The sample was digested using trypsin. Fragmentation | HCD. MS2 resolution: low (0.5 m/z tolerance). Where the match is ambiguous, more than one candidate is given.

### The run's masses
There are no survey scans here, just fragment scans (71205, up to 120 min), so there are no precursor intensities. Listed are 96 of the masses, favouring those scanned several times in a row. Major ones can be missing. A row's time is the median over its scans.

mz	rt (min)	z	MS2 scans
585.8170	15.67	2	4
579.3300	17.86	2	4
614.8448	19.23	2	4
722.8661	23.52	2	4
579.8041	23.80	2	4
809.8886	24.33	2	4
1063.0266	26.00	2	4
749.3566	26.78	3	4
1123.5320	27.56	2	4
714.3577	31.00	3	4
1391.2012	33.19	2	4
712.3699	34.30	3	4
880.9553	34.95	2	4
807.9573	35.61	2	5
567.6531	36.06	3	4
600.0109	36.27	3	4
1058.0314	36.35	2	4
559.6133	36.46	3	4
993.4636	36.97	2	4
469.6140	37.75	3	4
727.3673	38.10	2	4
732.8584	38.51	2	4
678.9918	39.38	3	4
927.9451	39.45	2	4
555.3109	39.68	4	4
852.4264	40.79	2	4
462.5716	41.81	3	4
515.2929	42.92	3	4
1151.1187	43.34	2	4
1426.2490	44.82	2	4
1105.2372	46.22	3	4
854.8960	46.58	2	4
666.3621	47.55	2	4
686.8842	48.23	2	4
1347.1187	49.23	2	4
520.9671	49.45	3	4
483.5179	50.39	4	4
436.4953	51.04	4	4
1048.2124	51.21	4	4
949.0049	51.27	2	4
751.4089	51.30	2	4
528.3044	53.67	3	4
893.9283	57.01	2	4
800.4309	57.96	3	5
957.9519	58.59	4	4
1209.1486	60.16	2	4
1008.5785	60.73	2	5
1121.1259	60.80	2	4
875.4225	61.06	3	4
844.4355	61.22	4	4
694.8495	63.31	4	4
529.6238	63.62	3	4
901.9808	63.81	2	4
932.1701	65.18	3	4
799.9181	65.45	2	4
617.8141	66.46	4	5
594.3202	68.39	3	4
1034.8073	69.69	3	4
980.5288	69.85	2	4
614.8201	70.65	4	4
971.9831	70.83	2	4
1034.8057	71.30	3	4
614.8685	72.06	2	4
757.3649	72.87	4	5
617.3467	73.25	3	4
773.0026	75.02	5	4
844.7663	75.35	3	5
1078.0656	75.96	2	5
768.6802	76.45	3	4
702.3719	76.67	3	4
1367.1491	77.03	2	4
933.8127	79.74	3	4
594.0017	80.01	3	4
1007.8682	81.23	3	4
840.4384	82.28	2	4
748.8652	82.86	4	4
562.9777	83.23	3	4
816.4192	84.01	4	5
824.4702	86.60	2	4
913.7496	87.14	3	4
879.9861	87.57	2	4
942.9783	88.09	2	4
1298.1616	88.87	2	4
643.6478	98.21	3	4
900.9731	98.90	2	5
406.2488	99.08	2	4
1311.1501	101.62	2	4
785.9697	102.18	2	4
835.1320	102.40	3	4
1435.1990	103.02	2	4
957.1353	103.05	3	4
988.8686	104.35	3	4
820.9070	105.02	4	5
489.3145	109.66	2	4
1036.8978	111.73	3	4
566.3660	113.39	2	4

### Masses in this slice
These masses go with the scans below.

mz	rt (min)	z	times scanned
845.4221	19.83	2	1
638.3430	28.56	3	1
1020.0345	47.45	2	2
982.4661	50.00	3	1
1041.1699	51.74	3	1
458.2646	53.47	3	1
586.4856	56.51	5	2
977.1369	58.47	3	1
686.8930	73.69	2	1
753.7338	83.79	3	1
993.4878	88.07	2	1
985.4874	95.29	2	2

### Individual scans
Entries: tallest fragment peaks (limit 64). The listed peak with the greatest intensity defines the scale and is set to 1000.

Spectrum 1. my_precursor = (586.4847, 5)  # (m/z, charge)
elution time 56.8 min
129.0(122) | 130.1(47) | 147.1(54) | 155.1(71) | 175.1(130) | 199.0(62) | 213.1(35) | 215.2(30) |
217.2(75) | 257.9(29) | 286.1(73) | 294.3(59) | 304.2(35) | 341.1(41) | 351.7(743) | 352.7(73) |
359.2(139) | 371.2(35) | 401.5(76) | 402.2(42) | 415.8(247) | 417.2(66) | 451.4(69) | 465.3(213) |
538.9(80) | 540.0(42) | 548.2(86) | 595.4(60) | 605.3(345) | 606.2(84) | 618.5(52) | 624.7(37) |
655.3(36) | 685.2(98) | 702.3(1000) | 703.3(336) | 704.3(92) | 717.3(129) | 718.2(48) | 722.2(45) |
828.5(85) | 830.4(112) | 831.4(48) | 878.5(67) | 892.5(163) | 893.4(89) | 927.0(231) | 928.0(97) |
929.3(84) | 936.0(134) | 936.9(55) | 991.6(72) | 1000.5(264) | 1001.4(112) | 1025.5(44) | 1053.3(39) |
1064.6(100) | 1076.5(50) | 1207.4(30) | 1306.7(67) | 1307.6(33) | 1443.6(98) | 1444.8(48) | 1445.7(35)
Best hit: MRHYEIVFMVHPDQSEQVPGMIER 0.99
Labelled peaks:
- y(6)+, 702.3
- y(6)++, 351.7
- y(5)+, 605.3
- y(6)+ M+1, 703.3
- y(17)++ or b(16)++, 1000.5
- b(6)++, 415.8
- y(16)++ or b(15)-H2O++, 927.0
- b(7)++ or y(8)++, 465.3
- b(14)++, 892.5
- b(5)++, 359.2
- b(15)++, 936.0
- y(1)+, 175.1
- b(5)+, 717.3
- b(6)+, 830.4
- b(17)++, 1064.6
- b(11)+, 1443.6
- y(6)-NH3+, 685.2
- y(4)+, 548.2
- b(13)++, 828.5
- y(5)+ M+1, 606.2
- b(7)+ or y(8)+, 929.3
- b(8)++, 538.9
- y(2)-H2O+, 286.1
- b(10)+, 1306.7
- y(3)+, 417.2
- b(8)+, 1076.5
- b(11)+ M+1, 1444.8
- b(6)+ M+1, 831.4
- b(5)+ M+1, 718.2
- b(11)++, 722.2
- b(3)++, 213.1
- y(2)+, 304.2
- b(10)+ M+1, 1307.6
- b(9)+, 1207.4

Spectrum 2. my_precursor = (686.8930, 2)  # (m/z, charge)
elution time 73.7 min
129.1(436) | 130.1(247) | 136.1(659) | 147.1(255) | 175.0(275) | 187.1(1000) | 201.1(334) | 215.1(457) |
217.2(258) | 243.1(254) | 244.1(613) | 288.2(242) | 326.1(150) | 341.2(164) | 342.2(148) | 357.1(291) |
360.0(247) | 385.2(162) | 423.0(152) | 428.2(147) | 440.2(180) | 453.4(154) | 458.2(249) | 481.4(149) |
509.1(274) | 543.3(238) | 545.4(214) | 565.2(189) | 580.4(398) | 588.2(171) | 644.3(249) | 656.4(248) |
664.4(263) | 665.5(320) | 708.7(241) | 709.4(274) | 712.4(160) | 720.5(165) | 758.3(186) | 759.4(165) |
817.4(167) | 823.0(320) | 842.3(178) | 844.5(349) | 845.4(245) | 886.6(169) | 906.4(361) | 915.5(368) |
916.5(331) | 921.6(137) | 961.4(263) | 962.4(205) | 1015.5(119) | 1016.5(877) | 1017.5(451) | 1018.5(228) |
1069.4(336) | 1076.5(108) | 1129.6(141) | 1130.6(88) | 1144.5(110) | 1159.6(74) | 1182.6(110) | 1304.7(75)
Best hit: [Carbamyl]-AEITASLVKELR 0.75
Labelled peaks:
- y(9)+, 1016.5
- b(2)+, 244.1
- y(9)+ M+1, 1017.5
- y(8)+, 915.5
- y(7)+, 844.5
- b(3)+, 357.1
- y(1)+, 175.0
- b(4)+ or y(8)++, 458.2
- y(5)+, 644.3
- y(7)+ M+1, 845.4
- y(2)+, 288.2
- b(10)++, 543.3
- y(4)+, 545.4
- b(4)-H2O+, 440.2
- a(6)+, 588.2
- y(10)+, 1129.6
- y(10)+ M+1, 1130.6

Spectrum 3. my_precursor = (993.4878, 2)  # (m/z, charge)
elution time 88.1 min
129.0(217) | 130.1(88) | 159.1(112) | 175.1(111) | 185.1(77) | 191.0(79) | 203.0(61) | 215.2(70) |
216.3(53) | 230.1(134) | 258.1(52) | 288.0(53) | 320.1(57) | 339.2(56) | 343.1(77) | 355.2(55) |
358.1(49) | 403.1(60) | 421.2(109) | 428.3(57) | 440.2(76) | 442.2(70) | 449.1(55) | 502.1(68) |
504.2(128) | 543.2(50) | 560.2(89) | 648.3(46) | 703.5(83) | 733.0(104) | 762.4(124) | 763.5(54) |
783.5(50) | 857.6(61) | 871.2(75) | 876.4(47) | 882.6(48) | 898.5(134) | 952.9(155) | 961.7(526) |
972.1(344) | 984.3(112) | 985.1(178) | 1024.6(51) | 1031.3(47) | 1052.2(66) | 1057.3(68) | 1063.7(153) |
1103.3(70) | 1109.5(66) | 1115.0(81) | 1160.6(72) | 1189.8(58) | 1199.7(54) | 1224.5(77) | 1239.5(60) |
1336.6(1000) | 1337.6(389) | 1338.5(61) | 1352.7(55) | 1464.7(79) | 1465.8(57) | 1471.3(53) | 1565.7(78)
Best hit: [Carbamyl]-M[Oxidation]ETTKPSFQDVLEFVR 0.90
Labelled peaks:
- y(11)+, 1336.6
- y(11)+ M+1, 1337.6
- y(15)++, 898.5
- b(4)-H2O+, 504.2
- y(6)+, 762.4
- precursor-H2O++, 984.3
- y(1)+, 175.1
- y(3)+, 421.2
- y(12)++, 733.0
- y(12)+, 1464.7
- b(1)+, 191.0
- b(13)+, 1565.7
- b(10)+, 1224.5
- b(9)+, 1109.5
- b(3)-H2O+, 403.1
- y(10)+, 1239.5
- y(12)+ M+1, 1465.8
- b(2)+, 320.1
- y(6)+ M+1, 763.5

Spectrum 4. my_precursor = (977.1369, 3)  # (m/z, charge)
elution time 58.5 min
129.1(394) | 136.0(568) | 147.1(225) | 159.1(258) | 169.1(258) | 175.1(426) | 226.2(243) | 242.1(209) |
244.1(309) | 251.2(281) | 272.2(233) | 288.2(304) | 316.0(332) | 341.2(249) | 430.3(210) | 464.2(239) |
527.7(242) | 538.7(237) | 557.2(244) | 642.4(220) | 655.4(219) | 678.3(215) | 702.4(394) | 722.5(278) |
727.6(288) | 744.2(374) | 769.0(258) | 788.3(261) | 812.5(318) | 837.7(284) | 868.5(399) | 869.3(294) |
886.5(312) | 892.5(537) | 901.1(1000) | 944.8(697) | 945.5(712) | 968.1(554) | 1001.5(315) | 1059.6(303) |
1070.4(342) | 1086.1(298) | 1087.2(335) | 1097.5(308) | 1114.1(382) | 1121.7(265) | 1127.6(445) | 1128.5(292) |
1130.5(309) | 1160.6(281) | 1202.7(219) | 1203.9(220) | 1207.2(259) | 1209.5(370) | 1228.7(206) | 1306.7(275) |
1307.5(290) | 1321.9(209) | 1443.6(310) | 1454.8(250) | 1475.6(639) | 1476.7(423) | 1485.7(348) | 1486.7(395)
Best hit: MRHYEIVFMVHPDQSEQVPGMIER as its M+1 isotope 0.50
Labelled peaks:
- immonium Y, 136.0
- b(14)++, 892.5
- y(1)+, 175.1
- y(13)+ M+1, 1486.7
- y(6)+, 702.4
- b(18)++, 1114.1
- y(13)+, 1485.7
- b(11)+, 1443.6
- b(2)+, 288.2
- b(11)++, 722.5
- b(10)+, 1306.7
- b(8)++, 538.7

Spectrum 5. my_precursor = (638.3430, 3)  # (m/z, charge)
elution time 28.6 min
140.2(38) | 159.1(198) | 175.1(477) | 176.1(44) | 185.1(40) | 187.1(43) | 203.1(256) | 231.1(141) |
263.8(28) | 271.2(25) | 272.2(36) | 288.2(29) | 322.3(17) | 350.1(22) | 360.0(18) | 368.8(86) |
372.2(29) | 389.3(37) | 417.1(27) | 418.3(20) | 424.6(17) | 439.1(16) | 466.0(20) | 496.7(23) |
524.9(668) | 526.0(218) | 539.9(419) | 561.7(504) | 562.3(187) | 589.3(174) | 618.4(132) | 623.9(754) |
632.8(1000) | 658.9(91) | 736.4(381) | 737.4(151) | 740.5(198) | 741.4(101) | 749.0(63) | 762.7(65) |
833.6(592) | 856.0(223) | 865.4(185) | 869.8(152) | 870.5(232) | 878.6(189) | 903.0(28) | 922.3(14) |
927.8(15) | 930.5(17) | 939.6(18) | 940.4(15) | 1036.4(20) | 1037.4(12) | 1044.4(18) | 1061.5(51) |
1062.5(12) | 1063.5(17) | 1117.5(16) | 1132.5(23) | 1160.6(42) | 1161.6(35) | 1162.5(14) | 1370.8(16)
Best hit: TEWYREGRVPLHTLR 0.99
Labelled peaks:
- y(9)++, 524.9
- y(13)+++, 561.7
- y(1)+, 175.1
- b(8)++, 539.9
- y(6)+, 736.4
- a(2)+, 203.1
- immonium W, 159.1
- b(6)+, 865.4
- y(10)++ or b(9)++, 589.3
- b(14)++, 869.8
- y(6)+ M+1, 737.4
- b(2)+, 231.1
- b(5)++ or y(6)++, 368.8
- b(12)++, 762.7
- y(12)++, 749.0
- b(8)-NH3+, 1061.5
- y(3)+, 389.3
- y(3)-NH3+, 372.2
- y(2)+, 288.2
- y(4)++, 263.8
- b(3)+, 417.1
- y(2)-NH3+, 271.2
- b(7)+, 922.3
- b(8)-NH3+ M+1, 1062.5

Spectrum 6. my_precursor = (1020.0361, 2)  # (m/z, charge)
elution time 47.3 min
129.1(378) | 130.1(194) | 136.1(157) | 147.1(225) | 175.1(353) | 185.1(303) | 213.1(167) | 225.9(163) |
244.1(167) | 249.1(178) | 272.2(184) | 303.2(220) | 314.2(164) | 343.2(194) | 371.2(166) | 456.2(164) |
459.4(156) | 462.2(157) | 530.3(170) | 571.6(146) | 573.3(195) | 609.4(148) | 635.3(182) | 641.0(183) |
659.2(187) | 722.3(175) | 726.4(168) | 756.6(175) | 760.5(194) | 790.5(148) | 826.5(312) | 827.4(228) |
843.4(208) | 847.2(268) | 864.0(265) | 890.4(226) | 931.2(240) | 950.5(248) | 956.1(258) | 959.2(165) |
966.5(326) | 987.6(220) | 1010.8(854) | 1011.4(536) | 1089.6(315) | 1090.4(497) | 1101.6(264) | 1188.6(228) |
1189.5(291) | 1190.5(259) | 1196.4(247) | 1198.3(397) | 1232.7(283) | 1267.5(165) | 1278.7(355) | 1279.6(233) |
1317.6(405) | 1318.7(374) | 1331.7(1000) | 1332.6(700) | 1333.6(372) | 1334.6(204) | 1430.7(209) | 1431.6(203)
Best hit: KIETHLEDMVAQANAQLK 0.99
Labelled peaks:
- precursor-H2O++, 1010.8
- y(12)+, 1317.6
- y(1)-H2O+, 129.1
- y(12)+ M+1, 1318.7
- b(8)+, 966.5
- y(17)++, 956.1
- b(10)+, 1196.4
- y(11)+, 1188.6
- b(16)++ or y(16)-H2O++, 890.4
- y(1)+, 147.1
- y(13)+, 1430.7
- y(8)+, 843.4
- y(13)+ M+1, 1431.6
- y(5)+, 573.3
- a(3)+, 343.2
- y(12)++, 659.2
- b(6)+, 722.3
- b(3)+, 371.2
- b(11)+, 1267.5
- y(4)+, 459.4
- b(5)+, 609.4

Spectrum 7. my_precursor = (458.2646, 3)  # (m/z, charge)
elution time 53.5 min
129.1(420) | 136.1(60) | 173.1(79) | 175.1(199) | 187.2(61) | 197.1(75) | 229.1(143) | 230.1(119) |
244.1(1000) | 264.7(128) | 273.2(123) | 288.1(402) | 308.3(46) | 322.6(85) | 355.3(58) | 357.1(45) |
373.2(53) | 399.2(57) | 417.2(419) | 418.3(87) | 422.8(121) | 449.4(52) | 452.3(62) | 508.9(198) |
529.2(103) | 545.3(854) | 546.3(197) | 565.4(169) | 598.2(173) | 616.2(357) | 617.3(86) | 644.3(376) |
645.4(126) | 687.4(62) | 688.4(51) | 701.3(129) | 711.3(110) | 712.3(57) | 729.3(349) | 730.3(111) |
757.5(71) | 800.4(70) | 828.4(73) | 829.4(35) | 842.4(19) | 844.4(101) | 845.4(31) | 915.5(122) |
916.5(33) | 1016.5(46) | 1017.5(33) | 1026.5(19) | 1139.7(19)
Best hit: [Carbamyl]-AEITASLVKELR 0.85
Labelled peaks:
- b(2)+, 244.1
- y(4)+, 545.3
- y(3)+, 417.2
- y(2)+, 288.1
- y(5)+, 644.3
- b(6)+, 616.2
- b(7)+, 729.3
- y(1)+, 175.1
- y(9)++, 508.9
- y(4)+ M+1, 546.3
- b(6)-H2O+, 598.2
- y(10)++, 565.4
- a(7)+, 701.3
- y(5)+ M+1, 645.4
- y(4)++, 273.2
- y(8)+, 915.5
- y(7)++, 422.8
- b(7)+ M+1, 730.3
- b(7)-H2O+, 711.3
- b(5)+, 529.2
- y(7)+, 844.4
- y(3)+ M+1, 418.3
- b(6)+ M+1, 617.3
- y(5)++, 322.6
- b(8)+, 828.4
- y(6)+, 757.5
- precursor-H2O+++, 452.3
- y(3)-H2O+, 399.2
- b(7)-H2O+ M+1, 712.3
- y(8)-H2O++, 449.4
- y(9)+, 1016.5
- b(3)+, 357.1
- b(8)+ M+1, 829.4
- y(8)+ M+1, 916.5
- y(9)+ M+1, 1017.5
- y(7)+ M+1, 845.4

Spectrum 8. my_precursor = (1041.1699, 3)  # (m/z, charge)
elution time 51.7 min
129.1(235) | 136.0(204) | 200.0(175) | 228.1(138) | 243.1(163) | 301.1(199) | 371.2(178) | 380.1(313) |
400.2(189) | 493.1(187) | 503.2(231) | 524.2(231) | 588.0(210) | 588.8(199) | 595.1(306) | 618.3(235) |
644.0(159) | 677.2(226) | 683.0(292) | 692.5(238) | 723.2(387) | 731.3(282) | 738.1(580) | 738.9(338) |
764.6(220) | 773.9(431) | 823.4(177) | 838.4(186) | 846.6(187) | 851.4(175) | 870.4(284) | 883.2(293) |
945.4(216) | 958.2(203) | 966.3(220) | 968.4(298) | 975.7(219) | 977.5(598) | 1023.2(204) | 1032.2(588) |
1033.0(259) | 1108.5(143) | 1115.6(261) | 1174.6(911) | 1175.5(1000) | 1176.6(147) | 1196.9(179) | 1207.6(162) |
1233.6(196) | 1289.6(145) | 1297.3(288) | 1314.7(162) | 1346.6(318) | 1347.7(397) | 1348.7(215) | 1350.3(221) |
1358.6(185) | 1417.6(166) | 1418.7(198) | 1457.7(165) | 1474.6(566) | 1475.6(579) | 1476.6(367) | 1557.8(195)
Best hit: YTDLPRGTISENQAVGAGDPASELRDQAST as its M+2 isotope 0.80 / YTDLPRGTISEN[Deamidated]QAVGAGDPASELRDQAST as its M+1 isotope 0.10
Deamidation and a 13C precursor both add about 1 Da.
Labelled peaks, taking the likeliest candidate:
- y(11)+, 1174.6
- y(15)++, 738.1
- b(13)+, 1475.6
- y(15)+, 1474.6
- b(14)++, 773.9
- b(12)+, 1347.7
- b(13)+ M+1, 1476.6
- y(13)+, 1346.6
- b(3)+, 380.1
- y(5)-H2O+, 503.2
- y(6)+, 677.2
- b(12)+ M+1, 1348.7
- y(11)++, 588.0
- immonium Y, 136.0
- b(11)+, 1233.6
- b(4)+, 493.1
- b(15)++ or y(17)++, 823.4
- y(14)+, 1417.6
- y(12)+, 1289.6
- y(22)++, 1108.5

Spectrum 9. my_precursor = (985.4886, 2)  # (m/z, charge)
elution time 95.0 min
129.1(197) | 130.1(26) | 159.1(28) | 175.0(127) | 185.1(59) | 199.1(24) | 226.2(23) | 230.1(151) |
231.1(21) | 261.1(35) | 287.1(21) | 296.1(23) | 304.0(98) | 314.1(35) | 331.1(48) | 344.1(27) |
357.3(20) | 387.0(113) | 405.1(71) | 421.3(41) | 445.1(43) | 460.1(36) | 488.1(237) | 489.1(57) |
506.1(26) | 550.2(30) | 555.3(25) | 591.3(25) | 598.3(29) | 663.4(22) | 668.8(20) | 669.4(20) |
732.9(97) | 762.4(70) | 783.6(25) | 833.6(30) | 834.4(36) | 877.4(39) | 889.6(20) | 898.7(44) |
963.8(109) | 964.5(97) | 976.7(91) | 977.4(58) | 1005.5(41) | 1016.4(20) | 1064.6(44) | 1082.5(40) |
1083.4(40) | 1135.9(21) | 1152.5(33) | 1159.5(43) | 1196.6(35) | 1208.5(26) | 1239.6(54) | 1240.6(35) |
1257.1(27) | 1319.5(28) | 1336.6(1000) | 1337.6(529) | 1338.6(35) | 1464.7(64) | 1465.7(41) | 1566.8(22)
Compared with scan 3, this peptide measures about 16.00 Da lighter. Shared peaks include that scan's y(3)+, y(6)+, y(10)+, y(11)+, y(12)+ and y(12)++. Moved by the same mass: that scan's b(2)+ to 304.0, b(10)+ to 1208.5.
Best hit: [Carbamyl]-METTKPSFQDVLEFVR 0.85
Labelled peaks:
- y(11)+, 1336.6
- y(11)+ M+1, 1337.6
- b(4)-H2O+, 488.1
- b(1)+ or y(1)+, 175.0
- b(3)-H2O+, 387.0
- b(2)+, 304.0
- y(12)++, 732.9
- precursor-H2O++, 976.7
- b(3)+, 405.1
- y(6)+, 762.4
- y(12)+, 1464.7
- y(10)+, 1239.6
- y(8)+, 1005.5
- y(12)+ M+1, 1465.7
- y(3)+, 421.3
- y(7)+, 877.4
- y(10)+ M+1, 1240.6
- y(9)+, 1152.5
- y(4)+, 550.2
- b(10)+, 1208.5
- b(4)+, 506.1
- y(5)+, 663.4
- y(11)++, 668.8

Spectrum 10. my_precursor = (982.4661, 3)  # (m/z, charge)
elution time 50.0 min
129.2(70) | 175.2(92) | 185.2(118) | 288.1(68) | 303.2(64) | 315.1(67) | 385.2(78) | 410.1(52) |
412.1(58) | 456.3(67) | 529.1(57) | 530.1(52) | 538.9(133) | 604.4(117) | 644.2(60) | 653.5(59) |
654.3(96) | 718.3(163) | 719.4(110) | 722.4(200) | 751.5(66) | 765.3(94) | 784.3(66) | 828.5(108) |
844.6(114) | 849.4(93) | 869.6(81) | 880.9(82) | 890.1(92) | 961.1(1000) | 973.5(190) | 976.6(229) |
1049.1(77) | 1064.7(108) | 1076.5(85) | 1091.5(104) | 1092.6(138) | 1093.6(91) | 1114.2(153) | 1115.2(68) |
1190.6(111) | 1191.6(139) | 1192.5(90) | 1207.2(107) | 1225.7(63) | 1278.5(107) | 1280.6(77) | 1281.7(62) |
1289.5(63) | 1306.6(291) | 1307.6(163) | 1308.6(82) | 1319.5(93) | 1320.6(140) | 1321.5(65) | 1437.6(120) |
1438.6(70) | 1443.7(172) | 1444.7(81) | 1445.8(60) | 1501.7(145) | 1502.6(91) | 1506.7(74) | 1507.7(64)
Best hit: MRHYEIVFMVHPDQSEQVPGM[Oxidation]IER as its M+1 isotope 0.65 / MRHYEIVFMVHPDQ[Deamidated]SEQVPGM[Oxidation]IER 0.10 / MRHYEIVFMVHPDQSEQ[Deamidated]VPGM[Oxidation]IER 0.10
Labelled peaks, taking the likeliest candidate:
- b(10)+, 1306.6
- b(11)++, 722.4
- b(11)+, 1443.7
- y(6)+, 718.3
- b(10)+ M+1, 1307.6
- b(18)++, 1114.2
- y(13)+, 1501.7
- b(8)++, 538.9
- b(9)++, 604.4
- b(17)++, 1064.7
- b(13)++, 828.5
- b(10)++, 654.3
- y(1)+, 175.2
- y(13)+ M+1, 1502.6
- b(8)+, 1076.5
- y(15)++, 869.6
- b(11)+ M+1, 1444.7
- y(18)-H2O++, 1049.1
- b(2)+, 288.1
- y(13)++, 751.5

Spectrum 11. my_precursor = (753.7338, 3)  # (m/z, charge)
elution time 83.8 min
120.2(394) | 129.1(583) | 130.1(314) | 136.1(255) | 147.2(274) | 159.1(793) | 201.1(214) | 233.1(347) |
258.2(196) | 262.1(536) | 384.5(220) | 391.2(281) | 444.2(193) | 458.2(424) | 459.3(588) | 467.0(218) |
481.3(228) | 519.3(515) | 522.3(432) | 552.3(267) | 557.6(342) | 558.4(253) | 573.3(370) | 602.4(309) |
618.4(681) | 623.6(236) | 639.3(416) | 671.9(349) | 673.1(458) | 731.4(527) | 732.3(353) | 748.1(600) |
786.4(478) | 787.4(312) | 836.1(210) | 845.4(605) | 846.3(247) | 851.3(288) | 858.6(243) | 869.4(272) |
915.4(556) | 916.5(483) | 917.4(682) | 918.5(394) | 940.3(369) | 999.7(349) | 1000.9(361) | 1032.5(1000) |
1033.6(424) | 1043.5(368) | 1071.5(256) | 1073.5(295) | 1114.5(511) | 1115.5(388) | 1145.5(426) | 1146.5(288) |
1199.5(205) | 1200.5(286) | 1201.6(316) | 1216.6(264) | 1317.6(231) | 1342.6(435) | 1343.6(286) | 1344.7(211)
Best hit: RQPVASFEQALDWLVKESR 0.99
Labelled peaks:
- y(8)+, 1032.5
- immonium W, 159.1
- y(7)+, 917.4
- y(5)+, 618.4
- y(7)++, 459.3
- a(1)+, 129.1
- b(8)+, 915.4
- y(2)+, 262.1
- y(6)+, 731.4
- y(4)+, 519.3
- b(10)+, 1114.5
- b(7)+, 786.4
- y(11)++, 673.1
- b(12)+, 1342.6
- b(9)++, 522.3
- y(9)+, 1145.5
- b(8)++, 458.2
- y(8)+ M+1, 1033.6
- b(6)+, 639.3
- y(7)+ M+1, 918.5
- immonium F, 120.2
- b(10)+ M+1, 1115.5
- y(9)++, 573.3
- b(9)+ or b(18)++, 1043.5
- b(17)++, 999.7
- b(12)++, 671.9
- b(10)++, 557.6
- b(7)+ M+1, 787.4
- y(9)+ M+1, 1146.5
- b(12)+ M+1, 1343.6
- y(3)+, 391.2
- b(5)+, 552.3
- y(10)+, 1216.6
- b(16)+++, 623.6
- b(4)+, 481.3

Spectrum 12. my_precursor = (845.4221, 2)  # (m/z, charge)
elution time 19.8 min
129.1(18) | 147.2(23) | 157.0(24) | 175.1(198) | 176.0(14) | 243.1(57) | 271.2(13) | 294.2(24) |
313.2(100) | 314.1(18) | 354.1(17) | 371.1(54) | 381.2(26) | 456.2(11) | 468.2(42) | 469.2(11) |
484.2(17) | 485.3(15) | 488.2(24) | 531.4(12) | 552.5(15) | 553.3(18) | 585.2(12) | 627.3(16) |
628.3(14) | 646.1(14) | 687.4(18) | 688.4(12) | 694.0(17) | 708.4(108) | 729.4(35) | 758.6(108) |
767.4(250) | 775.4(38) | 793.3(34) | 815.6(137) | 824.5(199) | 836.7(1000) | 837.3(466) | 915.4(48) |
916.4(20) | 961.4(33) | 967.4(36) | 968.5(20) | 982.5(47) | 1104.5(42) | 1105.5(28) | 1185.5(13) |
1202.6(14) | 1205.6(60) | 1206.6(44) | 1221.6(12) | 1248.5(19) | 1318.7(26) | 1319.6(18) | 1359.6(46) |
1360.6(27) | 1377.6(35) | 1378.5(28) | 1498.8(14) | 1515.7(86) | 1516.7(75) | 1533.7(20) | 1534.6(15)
Best hit: RREFGEGEQLPSER 0.90
Labelled peaks:
- precursor-H2O++, 836.7
- precursor-NH3++, 837.3
- y(13)++, 767.4
- y(1)+, 175.1
- b(13)++ or y(13)-H2O++, 758.6
- b(2)+, 313.2
- b(13)+, 1515.7
- y(8)+, 915.4
- y(12)-H2O+, 1359.6
- b(6)+, 775.4
- y(12)+, 1377.6
- y(6)+, 729.4
- b(8)+, 961.4
- y(12)+ M+1, 1378.5
- y(4)+, 488.2
- y(1)-H2O+, 157.0
- y(8)+ M+1, 916.4
- a(1)+, 129.1
- b(10)+, 1202.6

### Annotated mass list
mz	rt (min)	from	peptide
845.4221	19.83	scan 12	RREFGEGEQLPSER
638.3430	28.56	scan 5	TEWYREGRVPLHTLR
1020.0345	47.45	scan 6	KIETHLEDMVAQANAQLK
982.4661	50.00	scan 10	MRHYEIVFMVHPDQSEQVPGM[Oxidation]IER as its M+1 isotope (modification uncertain)
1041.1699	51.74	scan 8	YTDLPRGTISENQAVGAGDPASELRDQAST as its M+2 isotope (uncertain)
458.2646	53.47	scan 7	[Carbamyl]-AEITASLVKELR
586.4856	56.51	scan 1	MRHYEIVFMVHPDQSEQVPGMIER
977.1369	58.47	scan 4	MRHYEIVFMVHPDQSEQVPGMIER as its M+1 isotope (only a guess)
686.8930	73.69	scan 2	[Carbamyl]-AEITASLVKELR (uncertain)
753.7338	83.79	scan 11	RQPVASFEQALDWLVKESR
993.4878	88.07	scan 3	[Carbamyl]-M[Oxidation]ETTKPSFQDVLEFVR
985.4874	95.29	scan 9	[Carbamyl]-METTKPSFQDVLEFVR